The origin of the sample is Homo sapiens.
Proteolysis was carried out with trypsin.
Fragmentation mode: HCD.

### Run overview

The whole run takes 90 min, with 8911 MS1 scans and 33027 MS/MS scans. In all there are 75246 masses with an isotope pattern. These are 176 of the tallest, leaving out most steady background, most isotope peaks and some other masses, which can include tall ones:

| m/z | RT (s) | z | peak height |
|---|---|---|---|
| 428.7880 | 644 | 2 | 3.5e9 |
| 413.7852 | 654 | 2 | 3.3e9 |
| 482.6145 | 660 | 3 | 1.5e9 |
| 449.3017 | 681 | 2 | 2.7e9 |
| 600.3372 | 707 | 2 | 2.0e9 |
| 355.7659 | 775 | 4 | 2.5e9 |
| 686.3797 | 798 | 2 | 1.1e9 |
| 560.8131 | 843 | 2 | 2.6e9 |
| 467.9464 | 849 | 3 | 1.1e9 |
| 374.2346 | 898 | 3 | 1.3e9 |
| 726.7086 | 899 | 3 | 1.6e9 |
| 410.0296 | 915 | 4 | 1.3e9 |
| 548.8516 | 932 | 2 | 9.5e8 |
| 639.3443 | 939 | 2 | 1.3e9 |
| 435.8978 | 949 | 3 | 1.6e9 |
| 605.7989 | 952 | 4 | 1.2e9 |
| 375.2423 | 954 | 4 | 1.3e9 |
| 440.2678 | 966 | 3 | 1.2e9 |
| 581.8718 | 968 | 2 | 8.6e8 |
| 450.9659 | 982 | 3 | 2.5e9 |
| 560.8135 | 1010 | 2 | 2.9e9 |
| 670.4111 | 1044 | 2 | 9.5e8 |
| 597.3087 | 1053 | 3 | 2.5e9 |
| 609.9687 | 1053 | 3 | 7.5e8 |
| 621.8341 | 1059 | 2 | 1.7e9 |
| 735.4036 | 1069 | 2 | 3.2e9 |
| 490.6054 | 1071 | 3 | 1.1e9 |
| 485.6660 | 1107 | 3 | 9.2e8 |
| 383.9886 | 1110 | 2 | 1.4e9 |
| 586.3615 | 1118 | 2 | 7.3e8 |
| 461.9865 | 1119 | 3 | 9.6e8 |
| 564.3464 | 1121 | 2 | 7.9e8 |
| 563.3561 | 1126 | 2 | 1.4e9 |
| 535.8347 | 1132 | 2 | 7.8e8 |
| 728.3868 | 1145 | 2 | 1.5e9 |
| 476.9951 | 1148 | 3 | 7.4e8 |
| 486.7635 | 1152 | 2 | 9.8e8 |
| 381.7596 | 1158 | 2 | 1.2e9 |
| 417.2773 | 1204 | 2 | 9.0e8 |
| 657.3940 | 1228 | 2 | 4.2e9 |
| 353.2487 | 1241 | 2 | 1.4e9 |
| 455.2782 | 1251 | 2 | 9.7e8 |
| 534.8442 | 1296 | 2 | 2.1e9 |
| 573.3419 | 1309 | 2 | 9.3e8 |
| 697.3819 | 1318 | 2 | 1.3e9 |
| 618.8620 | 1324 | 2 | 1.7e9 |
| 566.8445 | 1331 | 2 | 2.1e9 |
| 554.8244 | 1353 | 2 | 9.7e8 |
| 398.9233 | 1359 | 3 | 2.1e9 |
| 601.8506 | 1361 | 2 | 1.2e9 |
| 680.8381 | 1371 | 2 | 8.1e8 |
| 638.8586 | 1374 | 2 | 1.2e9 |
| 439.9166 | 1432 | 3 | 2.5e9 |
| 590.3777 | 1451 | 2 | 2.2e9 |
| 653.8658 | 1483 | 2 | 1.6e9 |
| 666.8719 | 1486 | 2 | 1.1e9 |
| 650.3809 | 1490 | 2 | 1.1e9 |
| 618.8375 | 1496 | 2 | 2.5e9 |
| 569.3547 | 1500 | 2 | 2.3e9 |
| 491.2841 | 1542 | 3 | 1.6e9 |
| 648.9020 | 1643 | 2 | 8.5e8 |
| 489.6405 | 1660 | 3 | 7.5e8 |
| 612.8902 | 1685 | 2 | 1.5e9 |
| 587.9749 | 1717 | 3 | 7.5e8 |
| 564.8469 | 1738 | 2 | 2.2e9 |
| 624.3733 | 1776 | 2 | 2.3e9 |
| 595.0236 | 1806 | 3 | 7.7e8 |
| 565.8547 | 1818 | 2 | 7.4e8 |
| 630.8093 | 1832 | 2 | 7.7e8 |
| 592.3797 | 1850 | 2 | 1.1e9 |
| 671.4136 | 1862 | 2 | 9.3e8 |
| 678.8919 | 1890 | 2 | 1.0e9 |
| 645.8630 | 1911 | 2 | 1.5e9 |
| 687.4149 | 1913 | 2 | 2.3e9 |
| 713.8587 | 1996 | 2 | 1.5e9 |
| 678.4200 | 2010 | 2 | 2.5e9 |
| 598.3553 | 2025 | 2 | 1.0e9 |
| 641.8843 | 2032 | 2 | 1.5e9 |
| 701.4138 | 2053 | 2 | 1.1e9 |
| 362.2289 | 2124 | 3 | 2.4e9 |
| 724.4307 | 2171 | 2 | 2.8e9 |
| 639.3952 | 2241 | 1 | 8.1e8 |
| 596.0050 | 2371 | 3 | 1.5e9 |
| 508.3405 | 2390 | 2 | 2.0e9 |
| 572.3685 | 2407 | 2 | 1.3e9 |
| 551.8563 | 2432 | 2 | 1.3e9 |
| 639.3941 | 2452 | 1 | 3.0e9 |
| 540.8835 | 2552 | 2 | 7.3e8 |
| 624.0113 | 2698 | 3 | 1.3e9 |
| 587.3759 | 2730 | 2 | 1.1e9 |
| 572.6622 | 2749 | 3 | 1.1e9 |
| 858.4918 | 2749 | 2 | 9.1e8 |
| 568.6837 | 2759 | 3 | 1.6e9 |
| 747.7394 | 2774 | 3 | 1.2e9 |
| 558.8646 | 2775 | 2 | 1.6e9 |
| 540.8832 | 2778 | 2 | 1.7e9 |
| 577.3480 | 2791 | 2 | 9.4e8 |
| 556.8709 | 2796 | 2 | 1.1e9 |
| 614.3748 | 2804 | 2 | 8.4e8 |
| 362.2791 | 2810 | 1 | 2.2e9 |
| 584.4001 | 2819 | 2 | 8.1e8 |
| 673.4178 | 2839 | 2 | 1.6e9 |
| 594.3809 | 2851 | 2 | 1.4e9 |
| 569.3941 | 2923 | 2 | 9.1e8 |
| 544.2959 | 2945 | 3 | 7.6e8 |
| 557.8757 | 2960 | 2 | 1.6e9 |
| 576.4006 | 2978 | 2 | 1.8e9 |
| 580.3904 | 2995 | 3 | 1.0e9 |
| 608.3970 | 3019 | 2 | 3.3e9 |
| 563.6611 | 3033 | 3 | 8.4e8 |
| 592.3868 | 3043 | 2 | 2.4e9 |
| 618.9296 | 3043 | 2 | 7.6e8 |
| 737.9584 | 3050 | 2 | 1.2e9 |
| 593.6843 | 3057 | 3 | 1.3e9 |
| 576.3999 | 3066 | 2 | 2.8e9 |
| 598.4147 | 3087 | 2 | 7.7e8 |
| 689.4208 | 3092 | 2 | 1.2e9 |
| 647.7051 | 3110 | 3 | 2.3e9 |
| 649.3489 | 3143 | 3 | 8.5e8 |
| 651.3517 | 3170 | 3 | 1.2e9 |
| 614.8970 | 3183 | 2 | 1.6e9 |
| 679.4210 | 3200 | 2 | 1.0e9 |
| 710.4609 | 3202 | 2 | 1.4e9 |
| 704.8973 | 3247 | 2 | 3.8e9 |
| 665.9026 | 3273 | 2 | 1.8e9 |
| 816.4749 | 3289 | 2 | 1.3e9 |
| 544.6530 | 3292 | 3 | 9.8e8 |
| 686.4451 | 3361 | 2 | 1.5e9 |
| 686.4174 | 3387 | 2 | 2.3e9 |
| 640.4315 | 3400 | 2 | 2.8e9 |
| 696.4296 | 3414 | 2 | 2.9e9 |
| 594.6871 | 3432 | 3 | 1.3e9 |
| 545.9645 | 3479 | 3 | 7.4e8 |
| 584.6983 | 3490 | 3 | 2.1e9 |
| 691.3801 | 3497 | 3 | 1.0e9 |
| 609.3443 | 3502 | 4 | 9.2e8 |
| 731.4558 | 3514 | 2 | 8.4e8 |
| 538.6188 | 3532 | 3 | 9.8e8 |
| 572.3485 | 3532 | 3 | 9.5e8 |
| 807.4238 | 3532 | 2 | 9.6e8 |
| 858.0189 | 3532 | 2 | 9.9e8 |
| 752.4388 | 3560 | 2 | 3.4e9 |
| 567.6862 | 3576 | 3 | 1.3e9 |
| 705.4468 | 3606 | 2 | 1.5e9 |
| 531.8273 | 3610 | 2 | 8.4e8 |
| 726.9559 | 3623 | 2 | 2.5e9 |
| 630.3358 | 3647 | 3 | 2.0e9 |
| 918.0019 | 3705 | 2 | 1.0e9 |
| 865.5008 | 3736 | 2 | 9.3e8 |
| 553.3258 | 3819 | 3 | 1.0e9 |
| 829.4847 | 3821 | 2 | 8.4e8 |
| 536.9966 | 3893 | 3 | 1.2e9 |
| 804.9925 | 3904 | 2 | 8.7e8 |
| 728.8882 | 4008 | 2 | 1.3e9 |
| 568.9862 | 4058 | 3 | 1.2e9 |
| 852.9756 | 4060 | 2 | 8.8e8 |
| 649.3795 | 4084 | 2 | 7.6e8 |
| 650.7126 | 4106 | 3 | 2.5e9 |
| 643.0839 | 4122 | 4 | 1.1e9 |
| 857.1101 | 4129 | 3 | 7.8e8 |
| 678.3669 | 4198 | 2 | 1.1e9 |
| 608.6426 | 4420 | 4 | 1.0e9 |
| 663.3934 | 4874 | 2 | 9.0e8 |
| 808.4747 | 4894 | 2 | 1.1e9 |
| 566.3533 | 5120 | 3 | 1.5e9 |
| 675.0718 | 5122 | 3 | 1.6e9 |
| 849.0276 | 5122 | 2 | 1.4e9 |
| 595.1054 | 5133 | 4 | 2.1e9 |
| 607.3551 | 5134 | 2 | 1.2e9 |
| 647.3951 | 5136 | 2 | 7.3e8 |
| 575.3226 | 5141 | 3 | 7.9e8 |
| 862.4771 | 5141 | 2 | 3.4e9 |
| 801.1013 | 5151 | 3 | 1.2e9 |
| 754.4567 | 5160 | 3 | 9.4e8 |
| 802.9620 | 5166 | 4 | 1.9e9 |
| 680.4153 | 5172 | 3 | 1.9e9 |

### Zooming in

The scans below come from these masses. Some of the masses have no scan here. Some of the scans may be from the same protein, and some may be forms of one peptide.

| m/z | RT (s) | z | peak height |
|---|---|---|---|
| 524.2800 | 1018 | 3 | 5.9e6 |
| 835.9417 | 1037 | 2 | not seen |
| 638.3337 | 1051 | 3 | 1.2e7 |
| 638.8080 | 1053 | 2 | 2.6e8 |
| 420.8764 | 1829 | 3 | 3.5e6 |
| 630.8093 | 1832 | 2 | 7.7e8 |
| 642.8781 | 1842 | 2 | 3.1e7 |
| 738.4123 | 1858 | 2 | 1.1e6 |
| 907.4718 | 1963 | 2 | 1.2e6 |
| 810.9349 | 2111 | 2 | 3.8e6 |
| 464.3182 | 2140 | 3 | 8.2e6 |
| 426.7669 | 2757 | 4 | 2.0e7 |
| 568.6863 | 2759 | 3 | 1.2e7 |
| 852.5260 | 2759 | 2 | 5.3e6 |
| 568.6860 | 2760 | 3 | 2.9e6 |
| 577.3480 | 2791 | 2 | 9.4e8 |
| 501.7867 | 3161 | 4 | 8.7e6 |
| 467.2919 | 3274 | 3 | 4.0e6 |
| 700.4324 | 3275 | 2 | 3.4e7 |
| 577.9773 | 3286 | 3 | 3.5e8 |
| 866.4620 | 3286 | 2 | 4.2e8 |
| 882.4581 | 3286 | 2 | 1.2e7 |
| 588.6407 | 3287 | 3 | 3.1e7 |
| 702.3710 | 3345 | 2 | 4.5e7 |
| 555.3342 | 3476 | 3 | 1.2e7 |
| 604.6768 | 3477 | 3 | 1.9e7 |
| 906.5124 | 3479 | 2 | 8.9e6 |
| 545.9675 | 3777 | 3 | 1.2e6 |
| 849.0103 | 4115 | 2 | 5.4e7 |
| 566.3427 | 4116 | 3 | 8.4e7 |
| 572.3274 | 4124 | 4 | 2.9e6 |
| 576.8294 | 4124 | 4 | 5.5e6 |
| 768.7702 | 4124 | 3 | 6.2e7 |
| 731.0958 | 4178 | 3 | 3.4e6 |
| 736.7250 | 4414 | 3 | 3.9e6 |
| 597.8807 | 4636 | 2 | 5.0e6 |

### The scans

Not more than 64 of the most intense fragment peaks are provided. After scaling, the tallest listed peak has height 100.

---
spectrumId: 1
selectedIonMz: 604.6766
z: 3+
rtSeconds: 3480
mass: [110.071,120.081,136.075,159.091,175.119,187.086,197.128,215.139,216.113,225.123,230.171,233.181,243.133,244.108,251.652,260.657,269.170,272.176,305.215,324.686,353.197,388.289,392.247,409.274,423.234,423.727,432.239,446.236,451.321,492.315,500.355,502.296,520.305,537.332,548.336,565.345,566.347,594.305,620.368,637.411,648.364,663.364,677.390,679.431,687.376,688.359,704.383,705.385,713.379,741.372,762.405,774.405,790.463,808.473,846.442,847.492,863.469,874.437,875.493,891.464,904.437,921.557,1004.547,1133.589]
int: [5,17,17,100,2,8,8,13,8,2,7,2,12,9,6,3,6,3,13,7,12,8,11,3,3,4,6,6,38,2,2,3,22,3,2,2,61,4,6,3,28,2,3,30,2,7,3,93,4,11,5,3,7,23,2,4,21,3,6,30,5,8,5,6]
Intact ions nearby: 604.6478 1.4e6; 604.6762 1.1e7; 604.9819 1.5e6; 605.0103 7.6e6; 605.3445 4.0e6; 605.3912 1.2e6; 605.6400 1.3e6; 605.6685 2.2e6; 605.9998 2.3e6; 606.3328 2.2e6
ID: (+304.21)-SQQGWLEIDK(+304.21) (confidence 99%)
Source protein: Phosphatidate cytidylyltransferase, mitochondrial (TAMM41, Q96BW9)
Fragment matches: 159.091 -> immonium W, 705.385 -> b4, 566.347 -> y2, 451.321 -> y1, 679.431 -> y3, 891.464 -> b5, 648.364 -> b3, 808.473 -> y4, 520.305 -> b2, 863.469 -> a5, 305.215 -> tag ion, 215.139 -> internal LE-CO, 243.133 -> internal LE, 392.247 -> b1, 244.108 -> internal GW, 921.557 -> y5, 216.113 -> internal GW-CO, 688.359 -> b4-NH3, 790.463 -> y4-H2O, 1133.589 -> b7, 620.368 -> a3, 1004.547 -> b6, 502.296 -> b2-H2O, 677.390 -> a4, 874.437 -> b5-NH3, 492.315 -> a2, 225.123 -> internal LE-H2O, 548.336 -> y2-H2O, 687.376 -> b4-H2O

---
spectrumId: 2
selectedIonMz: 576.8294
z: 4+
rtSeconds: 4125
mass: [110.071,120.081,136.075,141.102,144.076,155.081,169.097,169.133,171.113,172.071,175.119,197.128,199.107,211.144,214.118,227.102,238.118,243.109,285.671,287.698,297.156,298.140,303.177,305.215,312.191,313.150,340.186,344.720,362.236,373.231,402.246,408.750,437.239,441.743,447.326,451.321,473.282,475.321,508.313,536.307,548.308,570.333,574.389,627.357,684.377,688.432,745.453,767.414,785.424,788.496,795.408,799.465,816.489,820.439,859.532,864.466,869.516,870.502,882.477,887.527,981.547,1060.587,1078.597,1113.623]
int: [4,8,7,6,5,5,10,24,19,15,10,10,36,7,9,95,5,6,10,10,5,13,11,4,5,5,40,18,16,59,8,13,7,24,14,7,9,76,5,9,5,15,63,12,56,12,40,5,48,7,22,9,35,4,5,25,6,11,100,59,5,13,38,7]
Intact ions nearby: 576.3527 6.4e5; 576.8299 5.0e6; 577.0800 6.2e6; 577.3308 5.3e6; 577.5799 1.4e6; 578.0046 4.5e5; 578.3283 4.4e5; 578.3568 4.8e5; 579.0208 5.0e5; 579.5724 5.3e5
ID: (+304.21)-GIVNGAAPELPVPTGGPAVGAR (confidence 99%)
Source protein: V-type proton ATPase subunit B, brain isoform (ATP6V1B2, P21281)
Fragment matches: 882.477 -> y10, 227.102 -> internal PE, 475.321 -> b2, 574.389 -> b3, 887.527 -> b7, 684.377 -> y8, 785.424 -> y9, 340.186 -> internal PEL, 745.453 -> b5, 1078.597 -> y12, 199.107 -> internal PT, 816.489 -> b6, 864.466 -> y10-H2O, 169.133 -> internal PV-CO, 441.743 -> y10 2+, 171.113 -> internal AV, 362.236 -> b1, 570.333 -> y6, 172.071 -> internal NG, 447.326 -> a2, 298.140 -> internal APE, 1060.587 -> y12-H2O, 627.357 -> y7, 688.432 -> b4, 870.502 -> b7-NH3, 303.177 -> y3, 175.119 -> y1, 169.097 -> internal AP, 285.671 -> y6 2+, 197.128 -> internal PV, 214.118 -> internal VN, 536.307 -> internal PELPV, 473.282 -> y5, 799.465 -> b6-NH3, 402.246 -> y4, 437.239 -> internal PELP, 1113.623 -> b9, 211.144 -> internal LP, 788.496 -> a6, 869.516 -> b7-H2O, 141.102 -> internal AP-CO, 243.109 -> internal NGA, 144.076 -> internal NG-CO, 981.547 -> y11, 297.156 -> internal GAAP, 155.081 -> internal GP, 767.414 -> y9-H2O, 859.532 -> a7, 313.150 -> internal PTGG, 305.215 -> tag ion

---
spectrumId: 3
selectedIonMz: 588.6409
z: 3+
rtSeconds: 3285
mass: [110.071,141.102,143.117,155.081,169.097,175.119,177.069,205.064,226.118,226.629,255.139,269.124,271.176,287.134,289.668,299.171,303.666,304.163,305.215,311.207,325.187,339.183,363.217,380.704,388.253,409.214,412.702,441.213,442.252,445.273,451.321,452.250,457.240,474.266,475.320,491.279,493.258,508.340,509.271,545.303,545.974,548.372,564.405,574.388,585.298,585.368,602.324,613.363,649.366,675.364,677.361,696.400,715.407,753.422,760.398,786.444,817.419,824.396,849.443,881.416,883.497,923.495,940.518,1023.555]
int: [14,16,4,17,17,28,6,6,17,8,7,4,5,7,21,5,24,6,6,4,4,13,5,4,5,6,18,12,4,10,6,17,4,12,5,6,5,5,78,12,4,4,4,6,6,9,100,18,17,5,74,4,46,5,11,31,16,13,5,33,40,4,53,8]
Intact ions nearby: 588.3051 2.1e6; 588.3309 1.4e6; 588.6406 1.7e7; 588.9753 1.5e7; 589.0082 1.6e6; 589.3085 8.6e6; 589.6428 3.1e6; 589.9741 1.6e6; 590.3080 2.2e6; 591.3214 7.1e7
ID: (+304.21)-M(+15.99)GPAM(+15.99)GPALGAGIER (confidence 99%)
Source protein: Heterogeneous nuclear ribonucleoprotein M (HNRNPM, P52272)
Fragment matches: 602.324 -> y6, 509.271 -> b2, 677.361 -> b4, 940.518 -> y10, 715.407 -> y7, 883.497 -> y9, 881.416 -> b6, 786.444 -> y8, 175.119 -> y1, 613.363 -> b4-CH4SO, 226.118 -> internal GPA, 155.081 -> internal GP, 452.250 -> b1, 169.097 -> internal PA, 649.366 -> a4, 141.102 -> internal PA-CO, 817.419 -> b6-CH4SO, 824.396 -> b5, 474.266 -> y4, 545.303 -> y5, 760.398 -> b5-CH4SO, 445.273 -> b2-CH4SO, 1023.555 -> y11-CH4SO, 287.134 -> y2-NH3, 177.069 -> internal M(+15.99)G-CO, 305.215 -> tag ion, 585.298 -> y6-NH3, 304.163 -> y2, 205.064 -> internal M(+15.99)G, 299.171 -> internal LGAG, 923.495 -> y10-NH3, 442.252 -> y9 2+, 457.240 -> y4-NH3

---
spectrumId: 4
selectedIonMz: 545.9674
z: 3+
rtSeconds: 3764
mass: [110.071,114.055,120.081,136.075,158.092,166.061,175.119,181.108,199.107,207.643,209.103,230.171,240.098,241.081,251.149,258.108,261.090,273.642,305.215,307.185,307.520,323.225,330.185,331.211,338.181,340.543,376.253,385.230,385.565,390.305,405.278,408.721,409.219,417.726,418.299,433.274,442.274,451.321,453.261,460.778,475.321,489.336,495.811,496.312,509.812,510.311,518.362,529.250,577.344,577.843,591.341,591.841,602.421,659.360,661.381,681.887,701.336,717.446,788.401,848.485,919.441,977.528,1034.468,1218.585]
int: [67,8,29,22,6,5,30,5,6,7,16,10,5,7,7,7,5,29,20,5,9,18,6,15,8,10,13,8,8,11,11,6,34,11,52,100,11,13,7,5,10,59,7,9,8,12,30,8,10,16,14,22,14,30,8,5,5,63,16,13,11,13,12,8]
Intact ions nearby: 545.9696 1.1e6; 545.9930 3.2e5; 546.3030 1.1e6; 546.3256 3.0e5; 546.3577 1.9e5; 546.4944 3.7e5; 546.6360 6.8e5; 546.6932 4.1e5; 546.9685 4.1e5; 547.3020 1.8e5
ID: (+304.21)-LALDMEIHAYR (confidence 99%)
Source protein: Prelamin-A/C (LMNA, P02545)
Fragment matches: 110.071 -> immonium H, 717.446 -> b4, 489.336 -> b2, 418.299 -> b1, 409.219 -> y3, 175.119 -> y1, 659.360 -> y5, 273.642 -> y4 2+, 136.075 -> immonium Y, 305.215 -> tag ion, 209.103 -> internal HA, 788.401 -> y6, 602.421 -> b3, 977.528 -> b6, 848.485 -> b5, 1034.468 -> y8, 919.441 -> y7, 390.305 -> a1, 338.181 -> y2, 529.250 -> y4-NH3, 1218.585 -> y10, 251.149 -> internal IH, 158.092 -> y1-NH3, 330.185 -> y5 2+, 181.108 -> internal HA-CO, 261.090 -> internal ME

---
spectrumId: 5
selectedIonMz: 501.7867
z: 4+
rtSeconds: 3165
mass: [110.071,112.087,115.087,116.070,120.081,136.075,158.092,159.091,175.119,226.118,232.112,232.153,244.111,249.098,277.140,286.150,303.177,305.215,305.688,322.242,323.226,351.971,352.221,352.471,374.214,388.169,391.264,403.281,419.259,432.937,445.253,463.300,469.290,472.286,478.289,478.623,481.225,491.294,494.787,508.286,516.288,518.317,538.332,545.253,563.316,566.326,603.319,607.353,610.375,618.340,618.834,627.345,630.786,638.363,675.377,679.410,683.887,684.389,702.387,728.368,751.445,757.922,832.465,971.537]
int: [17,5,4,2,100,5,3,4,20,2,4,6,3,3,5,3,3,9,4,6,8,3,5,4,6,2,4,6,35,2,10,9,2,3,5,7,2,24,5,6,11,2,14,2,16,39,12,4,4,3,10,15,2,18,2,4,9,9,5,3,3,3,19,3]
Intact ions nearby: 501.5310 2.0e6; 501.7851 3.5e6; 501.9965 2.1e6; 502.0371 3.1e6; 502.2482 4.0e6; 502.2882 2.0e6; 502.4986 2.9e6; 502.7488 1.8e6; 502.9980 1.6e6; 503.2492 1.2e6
ID: (+304.21)-WFLQHRPQVGYIR (confidence 99%)
Source protein: Cartilage oligomeric matrix protein (COMP, P49747) (or a close relative)
Fragment matches: 120.081 -> immonium F, 491.294 -> b1, 175.119 -> y1, 832.465 -> y7, 638.363 -> b2, 110.071 -> immonium H, 563.316 -> y9 2+, 627.345 -> y10 2+, 618.834 -> y10-NH3 2+, 684.389 -> y11 2+ iso1, 463.300 -> a1, 305.215 -> tag ion, 683.887 -> y11 2+, 508.286 -> y4, 136.075 -> immonium Y, 494.787 -> y8 2+, 112.087 -> immonium R-NH3, 159.091 -> immonium W, 607.353 -> y5, 158.092 -> y1-NH3, 751.445 -> b3, 971.537 -> y8-NH3, 226.118 -> internal PQ, 675.377 -> y11-NH3 2+

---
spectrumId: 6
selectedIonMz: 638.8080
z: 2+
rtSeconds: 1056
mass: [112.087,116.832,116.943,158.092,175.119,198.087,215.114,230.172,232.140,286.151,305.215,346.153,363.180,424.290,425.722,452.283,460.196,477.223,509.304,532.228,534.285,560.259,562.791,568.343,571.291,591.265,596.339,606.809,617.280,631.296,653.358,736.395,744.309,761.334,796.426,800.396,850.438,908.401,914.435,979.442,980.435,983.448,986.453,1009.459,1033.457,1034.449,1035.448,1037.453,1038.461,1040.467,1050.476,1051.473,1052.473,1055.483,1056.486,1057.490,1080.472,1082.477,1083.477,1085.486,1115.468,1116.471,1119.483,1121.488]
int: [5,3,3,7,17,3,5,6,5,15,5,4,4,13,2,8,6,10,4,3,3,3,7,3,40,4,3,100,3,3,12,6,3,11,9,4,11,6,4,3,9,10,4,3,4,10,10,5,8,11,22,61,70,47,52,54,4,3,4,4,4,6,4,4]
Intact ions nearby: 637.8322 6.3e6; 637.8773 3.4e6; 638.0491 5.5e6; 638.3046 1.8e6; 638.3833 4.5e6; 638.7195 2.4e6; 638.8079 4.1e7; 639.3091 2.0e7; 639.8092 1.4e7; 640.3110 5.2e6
ID: (+304.21)-FGSGM(+15.99)NMGR (confidence 90%)
Source protein: Heterogeneous nuclear ribonucleoprotein M (HNRNPM, P52272)
Fragment matches: 606.809 -> precursor-CH4SO 2+, 175.119 -> y1, 424.290 -> a1, 653.358 -> b4, 761.334 -> y8-CH4SO, 850.438 -> b6-CH4SO, 477.223 -> y4, 452.283 -> b1, 158.092 -> y1-NH3, 460.196 -> y4-NH3, 736.395 -> b5-CH4SO, 112.087 -> immonium R-NH3, 215.114 -> y2-NH3, 232.140 -> y2, 305.215 -> tag ion, 914.435 -> b6, 363.180 -> y3, 800.396 -> b5, 346.153 -> y3-NH3, 509.304 -> b2, 568.343 -> a3, 596.339 -> b3, 617.280 -> y6-CH4SO, 560.259 -> y5-CH4SO

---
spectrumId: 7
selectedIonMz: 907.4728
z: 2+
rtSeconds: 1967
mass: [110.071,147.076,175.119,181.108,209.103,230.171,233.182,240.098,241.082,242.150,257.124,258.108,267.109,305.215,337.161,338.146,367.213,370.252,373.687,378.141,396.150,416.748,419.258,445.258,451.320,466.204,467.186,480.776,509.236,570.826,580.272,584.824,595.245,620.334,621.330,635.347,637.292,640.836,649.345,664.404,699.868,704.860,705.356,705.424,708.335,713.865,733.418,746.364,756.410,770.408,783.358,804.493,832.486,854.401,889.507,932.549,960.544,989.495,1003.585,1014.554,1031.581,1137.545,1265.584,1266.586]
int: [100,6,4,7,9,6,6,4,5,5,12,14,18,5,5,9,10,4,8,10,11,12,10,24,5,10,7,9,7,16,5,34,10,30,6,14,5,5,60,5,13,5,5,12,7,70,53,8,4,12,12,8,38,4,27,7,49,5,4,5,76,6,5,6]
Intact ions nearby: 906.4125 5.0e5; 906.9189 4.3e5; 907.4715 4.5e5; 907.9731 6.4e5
ID: (+304.21)-NSNLVGAAHEELQQ (confidence 99%)
Source protein: Prelamin-A/C (LMNA, P02545)
Fragment matches: 110.071 -> immonium H, 1031.581 -> b8, 713.865 -> b11 2+, 649.345 -> b10 2+, 733.418 -> b4, 960.544 -> b7, 832.486 -> b5, 584.824 -> b9 2+, 620.334 -> b3, 889.507 -> b6, 267.109 -> internal HE, 258.108 -> y2-NH3, 705.424 -> a4, 770.408 -> b12 2+, 257.124 -> y2-H2O, 783.358 -> y6, 396.150 -> internal HEE, 378.141 -> internal HEE-H2O, 419.258 -> b1, 209.103 -> internal AH, 338.146 -> internal AHE, 804.493 -> a5, 932.549 -> a7, 509.236 -> internal HEEL, 181.108 -> internal AH-CO, 467.186 -> internal AHEE, 147.076 -> y1, 1014.554 -> b8-NH3, 305.215 -> tag ion, 705.356 -> b11-NH3 2+, 242.150 -> internal LQ, 640.836 -> b10-NH3 2+, 704.860 -> b11-H2O 2+, 337.161 -> internal GAAH, 1003.585 -> a8, 854.401 -> y7

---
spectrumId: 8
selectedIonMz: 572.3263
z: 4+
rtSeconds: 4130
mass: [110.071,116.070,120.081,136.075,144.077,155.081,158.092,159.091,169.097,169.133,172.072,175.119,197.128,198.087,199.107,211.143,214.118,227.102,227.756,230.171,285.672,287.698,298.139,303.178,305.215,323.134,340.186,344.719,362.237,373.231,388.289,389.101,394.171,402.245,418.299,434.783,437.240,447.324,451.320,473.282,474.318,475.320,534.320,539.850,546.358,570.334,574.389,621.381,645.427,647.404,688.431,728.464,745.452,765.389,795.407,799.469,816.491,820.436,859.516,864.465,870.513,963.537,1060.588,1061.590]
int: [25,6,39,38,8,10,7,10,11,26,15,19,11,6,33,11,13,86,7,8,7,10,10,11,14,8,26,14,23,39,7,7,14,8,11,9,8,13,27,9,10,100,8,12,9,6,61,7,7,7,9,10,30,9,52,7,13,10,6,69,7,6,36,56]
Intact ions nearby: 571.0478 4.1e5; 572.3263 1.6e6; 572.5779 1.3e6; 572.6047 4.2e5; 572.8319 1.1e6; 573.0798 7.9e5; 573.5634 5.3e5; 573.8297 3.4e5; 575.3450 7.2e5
Against scan 2, the neutral mass is about 18.01 Da lighter. The peaks in common include that scan's b5, b6, y1, y3, y4, y5, y6 and y6 2+. Shifted by that mass: that scan's y10 to 864.465, y11 to 963.537, y12 to 1060.588.
ID: (+304.21)-GIVNGAAPELPVPT(-18.01)GGPAVGAR (confidence 85%)
Source protein: V-type proton ATPase subunit B, brain isoform (ATP6V1B2, P21281)
Fragment matches: 475.320 -> b2, 864.465 -> y10, 574.389 -> b3, 1060.588 -> y12, 745.452 -> b5, 340.186 -> internal PEL, 362.237 -> b1, 175.119 -> y1, 305.215 -> tag ion, 447.324 -> a2, 816.491 -> b6, 303.178 -> y3, 298.139 -> internal APE, 688.431 -> b4, 473.282 -> y5, 437.240 -> internal PELP, 402.245 -> y4, 285.672 -> y6 2+, 799.469 -> b6-NH3, 158.092 -> y1-NH3, 963.537 -> y11, 198.087 -> internal T(-18.01)GG, 570.334 -> y6

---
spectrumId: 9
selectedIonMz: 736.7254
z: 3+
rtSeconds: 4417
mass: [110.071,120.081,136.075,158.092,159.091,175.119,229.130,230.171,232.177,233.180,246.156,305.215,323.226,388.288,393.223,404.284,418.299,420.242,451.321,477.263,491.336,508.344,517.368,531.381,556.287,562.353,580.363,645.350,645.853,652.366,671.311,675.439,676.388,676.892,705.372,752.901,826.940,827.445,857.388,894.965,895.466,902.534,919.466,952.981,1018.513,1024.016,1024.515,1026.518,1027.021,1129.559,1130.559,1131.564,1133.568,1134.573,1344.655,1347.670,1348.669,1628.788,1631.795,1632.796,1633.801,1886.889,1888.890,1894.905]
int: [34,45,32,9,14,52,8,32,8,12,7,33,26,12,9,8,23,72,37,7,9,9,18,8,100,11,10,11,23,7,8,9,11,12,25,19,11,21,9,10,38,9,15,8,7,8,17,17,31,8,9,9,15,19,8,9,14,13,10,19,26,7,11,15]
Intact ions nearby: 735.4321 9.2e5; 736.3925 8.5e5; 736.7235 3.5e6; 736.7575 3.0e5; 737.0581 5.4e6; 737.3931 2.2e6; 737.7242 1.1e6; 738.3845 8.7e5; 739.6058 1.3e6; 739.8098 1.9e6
ID: (+304.21)-N(+0.98)GIDVDK(+304.21)WDYFAR (confidence 99%)
Source protein: Deoxynucleoside triphosphate triphosphohydrolase SAMHD1 (SAMHD1, Q9Y3Z3)
Fragment matches: 556.287 -> y4, 420.242 -> b1, 175.119 -> y1, 120.081 -> immonium F, 305.215 -> tag ion, 136.075 -> immonium Y, 705.372 -> b4, 827.445 -> b9 2+ iso1, 919.466 -> b6, 159.091 -> immonium W, 676.892 -> b7 2+ iso1, 645.350 -> y7 2+, 676.388 -> b7 2+, 826.940 -> b9 2+, 562.353 -> a3, 894.965 -> y12 2+, 393.223 -> y3, 857.388 -> y6, 158.092 -> y1-NH3, 671.311 -> y5, 229.130 -> y2-NH3, 477.263 -> b2, 246.156 -> y2

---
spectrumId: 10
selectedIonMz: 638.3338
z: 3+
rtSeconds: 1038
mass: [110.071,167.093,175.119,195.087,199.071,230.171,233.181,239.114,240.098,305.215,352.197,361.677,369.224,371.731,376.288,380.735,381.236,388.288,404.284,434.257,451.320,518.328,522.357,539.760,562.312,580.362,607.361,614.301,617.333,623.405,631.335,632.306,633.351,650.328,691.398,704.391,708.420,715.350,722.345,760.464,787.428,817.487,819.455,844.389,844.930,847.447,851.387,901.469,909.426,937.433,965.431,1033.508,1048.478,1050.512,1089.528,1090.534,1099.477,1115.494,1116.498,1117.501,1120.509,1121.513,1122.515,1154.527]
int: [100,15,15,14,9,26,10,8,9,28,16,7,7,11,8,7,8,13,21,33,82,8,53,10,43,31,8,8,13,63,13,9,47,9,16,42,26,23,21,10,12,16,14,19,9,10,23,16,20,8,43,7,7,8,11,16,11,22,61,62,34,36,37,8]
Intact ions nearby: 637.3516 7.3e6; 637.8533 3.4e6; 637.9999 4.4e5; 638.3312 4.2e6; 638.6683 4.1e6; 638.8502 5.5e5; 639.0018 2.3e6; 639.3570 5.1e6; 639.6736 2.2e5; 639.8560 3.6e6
ID: (+304.21)-VNDAMNM(+15.99)GHTAK(+304.21) (confidence 55%); else (+304.21)-VNDAM(+15.99)NMGHTAK(+304.21) (confidence 40%)
Same sequence; the site is what is uncertain.
Source protein: Ubiquinone biosynthesis protein COQ9, mitochondrial (COQ9, O75208)
Fragment matches (best match): 110.071 -> immonium H, 451.320 -> y1, 623.405 -> y3, 522.357 -> y2, 633.351 -> b3, 704.391 -> b4, 305.215 -> tag ion, 404.284 -> b1, 817.487 -> y5, 1089.528 -> b8-CH4SO, 371.731 -> y4-H2O 2+, 760.464 -> y4, 632.306 -> y9-NH3 2+, 518.328 -> b2, 376.288 -> a1, 380.735 -> y4 2+

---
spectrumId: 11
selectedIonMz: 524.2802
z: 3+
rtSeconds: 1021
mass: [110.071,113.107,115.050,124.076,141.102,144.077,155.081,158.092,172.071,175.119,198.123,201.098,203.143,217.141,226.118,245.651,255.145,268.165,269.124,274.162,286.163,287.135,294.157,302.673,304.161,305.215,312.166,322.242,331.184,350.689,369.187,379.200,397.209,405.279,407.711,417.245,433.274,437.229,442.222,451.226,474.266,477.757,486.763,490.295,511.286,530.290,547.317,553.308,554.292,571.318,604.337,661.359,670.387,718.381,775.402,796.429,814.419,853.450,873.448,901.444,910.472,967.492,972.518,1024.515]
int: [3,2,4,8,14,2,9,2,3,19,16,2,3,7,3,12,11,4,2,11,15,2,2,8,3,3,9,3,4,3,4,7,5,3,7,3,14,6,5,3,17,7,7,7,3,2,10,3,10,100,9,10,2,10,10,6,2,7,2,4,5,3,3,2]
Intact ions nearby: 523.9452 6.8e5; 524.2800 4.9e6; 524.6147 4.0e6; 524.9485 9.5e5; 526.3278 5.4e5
ID: (+304.21)-QGGGGGGGS(-18.01)VPGIER (confidence 75%)
Source protein: Heterogeneous nuclear ribonucleoprotein M (HNRNPM, P52272), if the peptide is right
Fragment matches: 571.318 -> y5, 175.119 -> y1, 474.266 -> y4, 286.163 -> y5 2+, 433.274 -> b1, 718.381 -> b6, 661.359 -> b5, 554.292 -> y5-NH3, 775.402 -> b7, 547.317 -> b3, 604.337 -> b4, 155.081 -> internal PG, 853.450 -> y9, 490.295 -> b2, 796.429 -> y8, 910.472 -> y10, 397.209 -> internal PGIE, 901.444 -> b9, 268.165 -> internal PGI, 115.050 -> internal GG, 305.215 -> tag ion, 172.071 -> internal GGG, 304.161 -> y2, 553.308 -> y5-H2O, 405.279 -> a1, 417.245 -> y3, 226.118 -> internal GS(-18.01)V, 967.492 -> y11, 287.135 -> y2-NH3, 814.419 -> b8-H2O, 530.290 -> b3-NH3, 873.448 -> a9, 670.387 -> y6, 158.092 -> y1-NH3, 1024.515 -> y12

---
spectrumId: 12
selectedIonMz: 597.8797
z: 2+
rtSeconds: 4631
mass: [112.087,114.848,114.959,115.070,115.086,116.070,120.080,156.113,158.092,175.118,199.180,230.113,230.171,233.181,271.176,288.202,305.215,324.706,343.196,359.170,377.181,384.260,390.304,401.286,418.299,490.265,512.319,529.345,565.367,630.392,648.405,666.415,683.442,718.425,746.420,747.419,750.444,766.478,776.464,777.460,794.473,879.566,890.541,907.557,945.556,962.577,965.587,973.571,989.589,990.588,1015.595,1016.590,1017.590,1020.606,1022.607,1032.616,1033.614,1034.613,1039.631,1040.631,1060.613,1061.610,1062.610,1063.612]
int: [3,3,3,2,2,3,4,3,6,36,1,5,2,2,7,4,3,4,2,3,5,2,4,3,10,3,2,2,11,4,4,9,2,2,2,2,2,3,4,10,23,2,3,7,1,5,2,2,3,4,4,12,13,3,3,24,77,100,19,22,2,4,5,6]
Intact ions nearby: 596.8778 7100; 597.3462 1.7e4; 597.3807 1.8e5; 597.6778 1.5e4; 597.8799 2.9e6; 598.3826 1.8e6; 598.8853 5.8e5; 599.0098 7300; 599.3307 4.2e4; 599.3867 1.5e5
ID: (+304.21)-LFTQILR (confidence 99%)
Source protein: Ras-related protein R-Ras (RRAS, P10301)
Fragment matches: 175.118 -> y1, 794.473 -> b4, 565.367 -> b2, 418.299 -> b1, 777.460 -> y6, 666.415 -> b3, 907.557 -> b5, 271.176 -> y2-NH3, 158.092 -> y1-NH3, 377.181 -> internal FTQ, 648.405 -> b3-H2O, 120.080 -> immonium F, 288.202 -> y2, 776.464 -> b4-H2O, 630.392 -> y5, 390.304 -> a1, 359.170 -> internal FTQ-H2O, 305.215 -> tag ion, 490.265 -> internal FTQI, 766.478 -> a4, 112.087 -> immonium R-NH3, 401.286 -> y3, 529.345 -> y4, 343.196 -> internal TQI, 384.260 -> y3-NH3, 879.566 -> a5, 512.319 -> y4-NH3

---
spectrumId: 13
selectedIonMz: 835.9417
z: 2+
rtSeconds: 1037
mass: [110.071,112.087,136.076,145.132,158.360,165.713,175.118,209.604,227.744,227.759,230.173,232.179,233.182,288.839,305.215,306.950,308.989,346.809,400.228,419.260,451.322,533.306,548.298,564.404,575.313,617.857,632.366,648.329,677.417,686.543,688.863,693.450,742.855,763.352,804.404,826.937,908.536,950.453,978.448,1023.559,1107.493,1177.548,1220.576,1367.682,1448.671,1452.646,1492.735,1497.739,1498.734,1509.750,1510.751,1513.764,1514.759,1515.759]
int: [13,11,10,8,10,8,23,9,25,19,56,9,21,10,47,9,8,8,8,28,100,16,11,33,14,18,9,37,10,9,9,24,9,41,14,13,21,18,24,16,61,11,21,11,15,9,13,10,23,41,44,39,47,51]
ID: (+304.21)-NNDDSGAEIK(+304.21) (confidence 99%)
Source protein: Isoform 2 of Myomegalin (PDE4DIP, Q5VU43-2) (or a close relative)
Fragment matches: 451.322 -> y1, 1107.493 -> b8, 305.215 -> tag ion, 763.352 -> b4, 648.329 -> b3, 564.404 -> y2, 419.260 -> b1, 693.450 -> y3, 978.448 -> b7, 908.536 -> y6, 1220.576 -> b9, 950.453 -> a7, 1023.559 -> y7, 533.306 -> b2, 826.937 -> precursor-H2O 2+

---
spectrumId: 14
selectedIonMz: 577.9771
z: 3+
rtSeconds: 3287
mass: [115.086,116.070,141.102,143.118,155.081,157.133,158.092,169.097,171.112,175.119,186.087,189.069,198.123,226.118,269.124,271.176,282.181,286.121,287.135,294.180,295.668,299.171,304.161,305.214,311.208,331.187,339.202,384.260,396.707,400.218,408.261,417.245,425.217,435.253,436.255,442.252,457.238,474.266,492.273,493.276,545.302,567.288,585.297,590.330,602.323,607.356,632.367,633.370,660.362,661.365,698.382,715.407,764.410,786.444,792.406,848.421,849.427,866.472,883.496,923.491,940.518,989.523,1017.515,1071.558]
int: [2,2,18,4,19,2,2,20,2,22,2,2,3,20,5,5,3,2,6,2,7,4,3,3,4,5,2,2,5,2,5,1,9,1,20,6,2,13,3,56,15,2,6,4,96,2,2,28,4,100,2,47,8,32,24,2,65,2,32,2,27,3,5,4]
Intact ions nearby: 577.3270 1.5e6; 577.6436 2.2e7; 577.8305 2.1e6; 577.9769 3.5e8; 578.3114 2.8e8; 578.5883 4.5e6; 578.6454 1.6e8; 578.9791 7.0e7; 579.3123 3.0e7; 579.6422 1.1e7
Against scan 3, the neutral mass is about 31.99 Da lighter. Shared peaks include that scan's y4, y5, y6, y7, y8, y9, y9 2+ and y10. Shifted by that mass: scan 3's b5 to 792.406, b6 to 849.427.
ID: (+304.21)-MGPAMGPALGAGIER (confidence 99%)
Source protein: Heterogeneous nuclear ribonucleoprotein M (HNRNPM, P52272)
Fragment matches: 661.365 -> b4, 602.323 -> y6, 849.427 -> b6, 493.276 -> b2, 715.407 -> y7, 883.496 -> y9, 786.444 -> y8, 633.370 -> a4, 940.518 -> y10, 792.406 -> b5, 175.119 -> y1, 169.097 -> internal PA, 436.255 -> b1, 226.118 -> internal GPA, 155.081 -> internal GP, 141.102 -> internal PA-CO, 545.302 -> y5, 474.266 -> y4, 764.410 -> a5, 287.135 -> y2-NH3, 585.297 -> y6-NH3, 442.252 -> y9 2+, 1017.515 -> b8, 408.261 -> a1, 1071.558 -> y11, 143.118 -> internal LG-CO, 299.171 -> internal LGAG, 590.330 -> b3, 305.214 -> tag ion, 304.161 -> y2, 282.181 -> internal PAL, 989.523 -> a8, 286.121 -> internal MGP, 171.112 -> internal LG, 339.202 -> internal GPAL, 400.218 -> y3-NH3, 158.092 -> y1-NH3, 186.087 -> internal GAG, 698.382 -> y7-NH3, 189.069 -> internal MG, 457.238 -> y4-NH3, 866.472 -> y9-NH3, 923.491 -> y10-NH3, 417.245 -> y3

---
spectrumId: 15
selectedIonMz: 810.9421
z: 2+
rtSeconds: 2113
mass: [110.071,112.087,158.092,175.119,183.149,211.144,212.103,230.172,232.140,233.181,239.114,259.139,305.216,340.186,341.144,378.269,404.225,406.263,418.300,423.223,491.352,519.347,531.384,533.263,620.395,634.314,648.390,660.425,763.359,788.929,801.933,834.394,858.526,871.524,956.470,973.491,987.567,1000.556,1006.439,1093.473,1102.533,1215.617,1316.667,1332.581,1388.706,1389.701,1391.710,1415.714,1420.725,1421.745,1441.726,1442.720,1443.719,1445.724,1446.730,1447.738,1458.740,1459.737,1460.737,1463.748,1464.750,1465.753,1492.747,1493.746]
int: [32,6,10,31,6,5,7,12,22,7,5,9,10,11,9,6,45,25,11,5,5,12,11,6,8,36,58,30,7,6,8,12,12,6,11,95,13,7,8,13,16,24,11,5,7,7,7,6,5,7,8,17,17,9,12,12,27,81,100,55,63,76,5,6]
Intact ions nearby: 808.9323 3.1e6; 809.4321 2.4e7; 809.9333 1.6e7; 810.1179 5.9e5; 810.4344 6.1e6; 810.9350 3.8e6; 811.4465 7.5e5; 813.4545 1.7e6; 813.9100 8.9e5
ID: (+304.21)-TLEPLETEGATR (confidence 99%)
Source protein: Histone deacetylase 7 (HDAC7, Q8WUI4)
Fragment matches: 973.491 -> y9, 648.390 -> b3, 404.225 -> y4, 634.314 -> y6, 175.119 -> y1, 406.263 -> b1, 1215.617 -> y11, 1102.533 -> y10, 987.567 -> b6, 858.526 -> b5, 519.347 -> b2, 340.186 -> internal LEP, 956.470 -> y9-NH3, 305.216 -> tag ion, 158.092 -> y1-NH3, 259.139 -> y2-NH3, 801.933 -> precursor-H2O 2+, 620.395 -> a3, 763.359 -> y7, 533.263 -> y5, 378.269 -> a1, 112.087 -> immonium R-NH3, 491.352 -> a2
Likely also present: (+304.21)-IIEPNEVTHSGDTGVETDGR (3+, m/z 810.74): 232.140 -> y2, 531.384 -> b2, 660.425 -> b3, 834.394 -> y8, 871.524 -> b5, 1000.556 -> b6, 1006.439 -> y10, 1093.473 -> y11

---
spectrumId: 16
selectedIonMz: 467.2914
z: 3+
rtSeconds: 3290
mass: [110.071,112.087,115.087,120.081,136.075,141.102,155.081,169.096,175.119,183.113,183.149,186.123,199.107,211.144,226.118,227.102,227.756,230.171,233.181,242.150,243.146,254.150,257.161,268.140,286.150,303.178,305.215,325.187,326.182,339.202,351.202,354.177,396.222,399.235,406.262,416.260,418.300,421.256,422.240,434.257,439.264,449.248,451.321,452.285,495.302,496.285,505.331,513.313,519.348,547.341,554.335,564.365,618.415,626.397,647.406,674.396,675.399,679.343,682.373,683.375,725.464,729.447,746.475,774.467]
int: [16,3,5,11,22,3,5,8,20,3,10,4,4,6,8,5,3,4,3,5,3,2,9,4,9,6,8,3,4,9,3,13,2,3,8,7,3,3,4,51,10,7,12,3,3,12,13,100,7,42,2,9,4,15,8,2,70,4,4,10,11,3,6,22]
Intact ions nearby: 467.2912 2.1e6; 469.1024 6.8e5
ID: (+304.21)-EIQVIPLQR (confidence 99%)
Source protein: Inositol monophosphatase 1 (IMPA1, P29218)
Fragment matches: 513.313 -> y4, 675.399 -> b3, 434.257 -> b1, 547.341 -> b2, 774.467 -> b4, 175.119 -> y1, 626.397 -> y5, 496.285 -> y4-NH3, 725.464 -> y6, 183.149 -> internal IP-CO, 257.161 -> y4 2+, 339.202 -> internal PLQ, 286.150 -> y2-NH3, 305.215 -> tag ion, 406.262 -> a1, 647.406 -> a3, 519.348 -> a2, 416.260 -> y3, 211.144 -> internal IP, 746.475 -> a4, 303.178 -> y2, 242.150 -> internal IQ, 399.235 -> y3-NH3, 452.285 -> internal IPLQ, 495.302 -> y4-H2O, 112.087 -> immonium R-NH3

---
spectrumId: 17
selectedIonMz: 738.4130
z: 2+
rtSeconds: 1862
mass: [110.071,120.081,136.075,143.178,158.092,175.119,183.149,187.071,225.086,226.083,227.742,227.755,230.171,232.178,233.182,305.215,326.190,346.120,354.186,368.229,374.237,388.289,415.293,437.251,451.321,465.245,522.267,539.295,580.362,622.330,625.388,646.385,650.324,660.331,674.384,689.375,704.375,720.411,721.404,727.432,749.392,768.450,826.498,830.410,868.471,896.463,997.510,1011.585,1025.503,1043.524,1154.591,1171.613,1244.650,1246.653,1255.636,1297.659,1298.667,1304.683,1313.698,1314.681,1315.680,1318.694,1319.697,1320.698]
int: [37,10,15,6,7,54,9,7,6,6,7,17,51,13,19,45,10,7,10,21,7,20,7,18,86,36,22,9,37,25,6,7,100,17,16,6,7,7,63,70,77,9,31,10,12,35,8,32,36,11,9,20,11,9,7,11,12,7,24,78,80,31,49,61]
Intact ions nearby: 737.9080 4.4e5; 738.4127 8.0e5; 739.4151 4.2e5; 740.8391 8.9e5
ID: (+304.21)-C(+57.02)GQVFEK(+304.21) (confidence 99%)
Source protein: Large ribosomal subunit protein eL20 (RPL18A, Q02543)
Fragment matches: 650.324 -> b3, 451.321 -> y1, 749.392 -> b4, 727.432 -> y3, 305.215 -> tag ion, 580.362 -> y2, 1025.503 -> b6, 465.245 -> b1, 896.463 -> b5, 1011.585 -> y6, 826.498 -> y4, 622.330 -> a3, 522.267 -> b2, 437.251 -> a1, 868.471 -> a5, 120.081 -> immonium F, 997.510 -> a6

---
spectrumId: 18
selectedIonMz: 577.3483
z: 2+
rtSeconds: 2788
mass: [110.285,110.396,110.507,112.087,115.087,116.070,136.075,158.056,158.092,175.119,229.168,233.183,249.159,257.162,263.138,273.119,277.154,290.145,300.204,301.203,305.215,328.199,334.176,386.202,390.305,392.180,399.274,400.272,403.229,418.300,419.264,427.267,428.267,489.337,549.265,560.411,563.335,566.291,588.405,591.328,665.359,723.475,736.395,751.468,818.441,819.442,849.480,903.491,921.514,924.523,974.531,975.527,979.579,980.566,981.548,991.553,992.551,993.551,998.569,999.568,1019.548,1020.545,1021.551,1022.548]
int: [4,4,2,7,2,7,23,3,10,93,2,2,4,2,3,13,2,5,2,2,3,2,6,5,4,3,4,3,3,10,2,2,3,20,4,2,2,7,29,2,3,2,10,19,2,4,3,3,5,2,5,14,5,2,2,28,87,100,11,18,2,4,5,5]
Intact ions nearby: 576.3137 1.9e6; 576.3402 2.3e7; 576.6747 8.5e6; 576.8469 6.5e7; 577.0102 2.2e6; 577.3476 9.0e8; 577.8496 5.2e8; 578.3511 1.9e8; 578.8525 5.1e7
ID: (+304.21)-LAVYIDR (confidence 99%)
Source protein: Prelamin-A/C (LMNA, P02545)
Fragment matches: 175.119 -> y1, 588.405 -> b3, 136.075 -> immonium Y, 489.337 -> b2, 751.468 -> b4, 273.119 -> y2-NH3, 736.395 -> y6, 418.300 -> b1, 158.092 -> y1-NH3, 566.291 -> y4, 112.087 -> immonium R-NH3, 334.176 -> internal AVY, 290.145 -> y2, 386.202 -> y3-NH3, 979.579 -> b6, 549.265 -> y4-NH3, 249.159 -> internal YI-CO, 390.305 -> a1, 665.359 -> y5, 305.215 -> tag ion, 263.138 -> internal VY, 403.229 -> y3, 392.180 -> internal YID, 723.475 -> a4, 277.154 -> internal YI, 560.411 -> a3

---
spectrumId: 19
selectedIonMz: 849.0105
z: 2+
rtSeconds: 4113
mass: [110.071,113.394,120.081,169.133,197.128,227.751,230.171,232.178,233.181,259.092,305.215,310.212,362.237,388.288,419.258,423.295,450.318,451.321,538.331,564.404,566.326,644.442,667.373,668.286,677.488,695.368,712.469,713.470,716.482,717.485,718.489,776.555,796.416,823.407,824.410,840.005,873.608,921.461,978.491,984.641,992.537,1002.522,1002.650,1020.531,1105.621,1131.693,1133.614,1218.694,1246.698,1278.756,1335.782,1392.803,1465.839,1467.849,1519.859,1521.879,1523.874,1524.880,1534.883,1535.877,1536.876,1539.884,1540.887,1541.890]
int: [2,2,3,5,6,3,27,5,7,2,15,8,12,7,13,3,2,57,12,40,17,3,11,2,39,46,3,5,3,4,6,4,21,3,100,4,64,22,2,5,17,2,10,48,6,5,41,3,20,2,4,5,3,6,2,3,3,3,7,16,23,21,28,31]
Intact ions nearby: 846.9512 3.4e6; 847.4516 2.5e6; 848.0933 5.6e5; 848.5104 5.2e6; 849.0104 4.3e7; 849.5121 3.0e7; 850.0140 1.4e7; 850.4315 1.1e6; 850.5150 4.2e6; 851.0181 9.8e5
ID: (+304.21)-GGFEEPVLLK(+304.21) (confidence 99%)
Source protein: Deoxynucleoside triphosphate triphosphohydrolase SAMHD1 (SAMHD1, Q9Y3Z3)
Fragment matches: 824.410 -> b5, 873.608 -> y5, 451.321 -> y1, 1020.531 -> b7, 695.368 -> b4, 1133.614 -> b8, 564.404 -> y2, 677.488 -> y3, 921.461 -> b6, 796.416 -> a5, 1246.698 -> b9, 992.537 -> a7, 566.326 -> b3, 305.215 -> tag ion, 419.258 -> b2, 538.331 -> a3, 362.237 -> b1, 667.373 -> a4, 1002.650 -> y6, 310.212 -> internal PVL, 197.128 -> internal PV, 1105.621 -> a8, 1131.693 -> y7, 984.641 -> y6-H2O, 169.133 -> internal PV-CO, 840.005 -> precursor-H2O 2+, 776.555 -> y4, 1335.782 -> y9, 423.295 -> internal PVLL, 120.081 -> immonium F, 259.092 -> internal EE, 1002.522 -> b7-H2O, 1278.756 -> y8

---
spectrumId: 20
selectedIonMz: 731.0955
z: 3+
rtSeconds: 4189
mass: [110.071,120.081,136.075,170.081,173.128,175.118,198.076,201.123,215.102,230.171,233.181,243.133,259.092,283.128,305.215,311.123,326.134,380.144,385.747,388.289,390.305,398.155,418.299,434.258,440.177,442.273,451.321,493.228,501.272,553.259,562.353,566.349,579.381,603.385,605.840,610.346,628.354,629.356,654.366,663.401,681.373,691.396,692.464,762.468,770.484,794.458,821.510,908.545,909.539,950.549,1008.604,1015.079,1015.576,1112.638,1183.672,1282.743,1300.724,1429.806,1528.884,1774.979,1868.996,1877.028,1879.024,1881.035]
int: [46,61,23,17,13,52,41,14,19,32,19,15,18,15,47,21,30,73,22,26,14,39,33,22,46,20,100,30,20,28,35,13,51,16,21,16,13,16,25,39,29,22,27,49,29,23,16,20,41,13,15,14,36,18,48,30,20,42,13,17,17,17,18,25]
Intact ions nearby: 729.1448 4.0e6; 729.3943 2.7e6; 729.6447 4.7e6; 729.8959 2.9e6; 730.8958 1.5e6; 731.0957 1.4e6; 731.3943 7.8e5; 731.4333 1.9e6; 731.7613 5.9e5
ID: (+304.21)-LGSTVFVANLDYK(+304.21)VG (confidence 99%)
Source protein: Heterogeneous nuclear ribonucleoprotein M (HNRNPM, P52272)
Fragment matches: 120.081 -> immonium F, 762.468 -> b5, 1183.672 -> y8, 305.215 -> tag ion, 1429.806 -> y10, 909.539 -> b6, 663.401 -> b4, 562.353 -> b3, 418.299 -> b1, 1282.743 -> y9, 770.484 -> y4, 136.075 -> immonium Y, 385.747 -> y4 2+, 1112.638 -> y7, 1008.604 -> b7, 390.305 -> a1, 1528.884 -> y11

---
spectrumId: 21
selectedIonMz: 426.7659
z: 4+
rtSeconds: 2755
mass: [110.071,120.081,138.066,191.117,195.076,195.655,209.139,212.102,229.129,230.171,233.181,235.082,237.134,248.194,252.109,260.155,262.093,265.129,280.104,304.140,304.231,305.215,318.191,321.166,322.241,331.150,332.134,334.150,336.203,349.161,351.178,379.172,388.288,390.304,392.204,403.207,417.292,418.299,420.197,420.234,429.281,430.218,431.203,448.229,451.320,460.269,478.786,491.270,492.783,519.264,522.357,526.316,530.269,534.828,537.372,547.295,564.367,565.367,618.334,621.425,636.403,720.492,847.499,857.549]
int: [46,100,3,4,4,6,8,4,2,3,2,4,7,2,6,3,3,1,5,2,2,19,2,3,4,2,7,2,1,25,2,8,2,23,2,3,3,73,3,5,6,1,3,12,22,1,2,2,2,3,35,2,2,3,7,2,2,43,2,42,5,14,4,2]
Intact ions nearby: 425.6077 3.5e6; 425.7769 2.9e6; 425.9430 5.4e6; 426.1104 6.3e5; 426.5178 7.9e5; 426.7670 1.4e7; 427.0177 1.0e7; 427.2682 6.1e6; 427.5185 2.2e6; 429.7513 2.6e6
ID: (+304.21)-IFAPNHVVAK(+304.21) (confidence 99%)
Source protein: Large ribosomal subunit protein eL20 (RPL18A, Q02543)
Fragment matches: 120.081 -> immonium F, 418.299 -> b1, 110.071 -> immonium H, 565.367 -> b2, 621.425 -> y3, 522.357 -> y2, 349.161 -> internal PNH, 390.304 -> a1, 451.320 -> y1, 305.215 -> tag ion, 720.492 -> y4, 448.229 -> internal PNHV, 209.139 -> internal HV-CO, 237.134 -> internal HV, 537.372 -> a2, 252.109 -> internal NH, 429.281 -> y5 2+, 636.403 -> b3, 847.499 -> b5, 212.102 -> internal PN, 534.828 -> y7 2+, 420.197 -> internal APNH, 351.178 -> internal NHV, 547.295 -> internal PNHVV, 618.334 -> internal PNHVVA, 492.783 -> b6 2+, 857.549 -> y5, 526.316 -> y7-NH3 2+, 336.203 -> internal HVV

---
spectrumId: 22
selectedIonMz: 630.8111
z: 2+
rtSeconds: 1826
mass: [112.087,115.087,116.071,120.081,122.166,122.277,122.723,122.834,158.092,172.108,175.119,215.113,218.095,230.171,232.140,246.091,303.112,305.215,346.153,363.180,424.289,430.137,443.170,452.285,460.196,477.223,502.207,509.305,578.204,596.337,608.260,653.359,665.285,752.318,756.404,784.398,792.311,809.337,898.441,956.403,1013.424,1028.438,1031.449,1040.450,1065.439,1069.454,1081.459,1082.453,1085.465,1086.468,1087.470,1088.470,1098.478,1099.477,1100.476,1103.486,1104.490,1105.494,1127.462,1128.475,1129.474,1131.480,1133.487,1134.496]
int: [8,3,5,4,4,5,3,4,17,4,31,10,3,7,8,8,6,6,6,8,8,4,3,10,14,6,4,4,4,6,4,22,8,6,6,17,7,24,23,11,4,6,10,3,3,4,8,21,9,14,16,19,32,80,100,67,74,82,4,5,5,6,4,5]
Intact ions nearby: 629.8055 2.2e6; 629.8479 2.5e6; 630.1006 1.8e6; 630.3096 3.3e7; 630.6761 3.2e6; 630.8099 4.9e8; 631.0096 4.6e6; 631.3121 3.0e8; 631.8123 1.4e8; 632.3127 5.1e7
Relative to scan 6, the neutral mass is about 15.99 Da lighter. Shared peaks include scan 6's b1, b2, b3, b4, y1, y2, y3 and y4. Shifted by that mass: scan 6's b5 to 784.398, b6 to 898.441.
ID: (+304.21)-FGSGMNMGR (confidence 99%)
Source protein: Heterogeneous nuclear ribonucleoprotein M (HNRNPM, P52272)
Fragment matches: 175.119 -> y1, 809.337 -> y8, 898.441 -> b6, 653.359 -> b4, 784.398 -> b5, 158.092 -> y1-NH3, 460.196 -> y4-NH3, 215.113 -> y2-NH3, 452.285 -> b1, 112.087 -> immonium R-NH3, 424.289 -> a1, 665.285 -> y6, 363.180 -> y3, 232.140 -> y2, 792.311 -> y8-NH3, 346.153 -> y3-NH3, 752.318 -> y7, 305.215 -> tag ion, 756.404 -> a5, 596.337 -> b3, 303.112 -> internal GMN, 477.223 -> y4, 608.260 -> y5, 120.081 -> immonium F, 509.305 -> b2

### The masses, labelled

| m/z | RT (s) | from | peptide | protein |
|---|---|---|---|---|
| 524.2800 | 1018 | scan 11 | (+304.21)-QGGGGGGGS(-18.01)VPGIER (uncertain) | HNRNPM, if the peptide is right |
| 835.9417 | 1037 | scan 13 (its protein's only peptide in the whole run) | (+304.21)-NNDDSGAEIK(+304.21) | PDE4DIP (or a close relative) (rests on one peptide) |
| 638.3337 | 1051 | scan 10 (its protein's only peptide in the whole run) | (+304.21)-VNDAMNM(+15.99)GHTAK(+304.21) (site uncertain) | COQ9 (rests on one peptide) |
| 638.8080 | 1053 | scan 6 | (+304.21)-FGSGM(+15.99)NMGR | HNRNPM |
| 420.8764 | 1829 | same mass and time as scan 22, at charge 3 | (+304.21)-FGSGMNMGR | HNRNPM |
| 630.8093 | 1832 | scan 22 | (+304.21)-FGSGMNMGR | HNRNPM |
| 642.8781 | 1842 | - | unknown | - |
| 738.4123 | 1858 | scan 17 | (+304.21)-C(+57.02)GQVFEK(+304.21) | RPL18A |
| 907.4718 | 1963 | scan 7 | (+304.21)-NSNLVGAAHEELQQ | LMNA |
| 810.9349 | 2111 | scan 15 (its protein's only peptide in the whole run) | (+304.21)-TLEPLETEGATR | HDAC7 (rests on one peptide) |
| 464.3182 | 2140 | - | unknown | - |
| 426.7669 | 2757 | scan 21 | (+304.21)-IFAPNHVVAK(+304.21) | RPL18A |
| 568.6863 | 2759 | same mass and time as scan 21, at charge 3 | (+304.21)-IFAPNHVVAK(+304.21) | RPL18A |
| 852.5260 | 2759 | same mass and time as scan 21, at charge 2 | (+304.21)-IFAPNHVVAK(+304.21) | RPL18A |
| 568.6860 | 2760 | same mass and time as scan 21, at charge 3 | (+304.21)-IFAPNHVVAK(+304.21) | RPL18A |
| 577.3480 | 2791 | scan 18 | (+304.21)-LAVYIDR | LMNA |
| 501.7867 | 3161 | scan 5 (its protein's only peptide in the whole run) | (+304.21)-WFLQHRPQVGYIR | COMP (or a close relative) (rests on one peptide) |
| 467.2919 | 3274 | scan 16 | (+304.21)-EIQVIPLQR | IMPA1 |
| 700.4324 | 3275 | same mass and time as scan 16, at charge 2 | (+304.21)-EIQVIPLQR | IMPA1 |
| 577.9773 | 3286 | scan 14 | (+304.21)-MGPAMGPALGAGIER | HNRNPM |
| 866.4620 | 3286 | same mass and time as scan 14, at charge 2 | (+304.21)-MGPAMGPALGAGIER | HNRNPM |
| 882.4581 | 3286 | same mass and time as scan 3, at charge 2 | (+304.21)-M(+15.99)GPAM(+15.99)GPALGAGIER | HNRNPM |
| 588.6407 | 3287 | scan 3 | (+304.21)-M(+15.99)GPAM(+15.99)GPALGAGIER | HNRNPM |
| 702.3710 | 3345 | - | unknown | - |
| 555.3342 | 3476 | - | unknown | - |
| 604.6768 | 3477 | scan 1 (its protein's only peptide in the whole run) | (+304.21)-SQQGWLEIDK(+304.21) | TAMM41 (rests on one peptide) |
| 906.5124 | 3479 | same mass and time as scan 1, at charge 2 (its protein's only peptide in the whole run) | (+304.21)-SQQGWLEIDK(+304.21) | TAMM41 (rests on one peptide) |
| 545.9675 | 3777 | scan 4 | (+304.21)-LALDMEIHAYR | LMNA |
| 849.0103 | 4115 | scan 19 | (+304.21)-GGFEEPVLLK(+304.21) | SAMHD1 |
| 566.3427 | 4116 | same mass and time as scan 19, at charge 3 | (+304.21)-GGFEEPVLLK(+304.21) | SAMHD1 |
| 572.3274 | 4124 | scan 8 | (+304.21)-GIVNGAAPELPVPT(-18.01)GGPAVGAR | ATP6V1B2 |
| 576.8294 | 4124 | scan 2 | (+304.21)-GIVNGAAPELPVPTGGPAVGAR | ATP6V1B2 |
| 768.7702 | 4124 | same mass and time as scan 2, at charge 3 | (+304.21)-GIVNGAAPELPVPTGGPAVGAR | ATP6V1B2 |
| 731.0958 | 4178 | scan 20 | (+304.21)-LGSTVFVANLDYK(+304.21)VG | HNRNPM |
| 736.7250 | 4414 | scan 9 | (+304.21)-N(+0.98)GIDVDK(+304.21)WDYFAR | SAMHD1 |
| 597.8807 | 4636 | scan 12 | (+304.21)-LFTQILR | RRAS |

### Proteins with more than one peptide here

- Scans 3, 6, 14, 20 and 22: 3 peptides of Heterogeneous nuclear ribonucleoprotein M (HNRNPM, P52272). These scans cover residues 202-216, 363-371 and 592-606 of its 730 residues. Scan 11 may belong here too.
- Scans 4, 7 and 18: 3 peptides of Prelamin-A/C (LMNA, P02545). These scans cover residues 42-48, 281-294 and 367-377 of its 664 residues.
- Scans 9 and 19: 2 peptides of Deoxynucleoside triphosphate triphosphohydrolase SAMHD1 (SAMHD1, Q9Y3Z3). These scans cover residues 57-66 and 306-318 of its 626 residues.
- Scans 17 and 21: 2 peptides of Large ribosomal subunit protein eL20 (RPL18A, Q02543). These scans cover residues 32-41 and 64-70 of its 176 residues.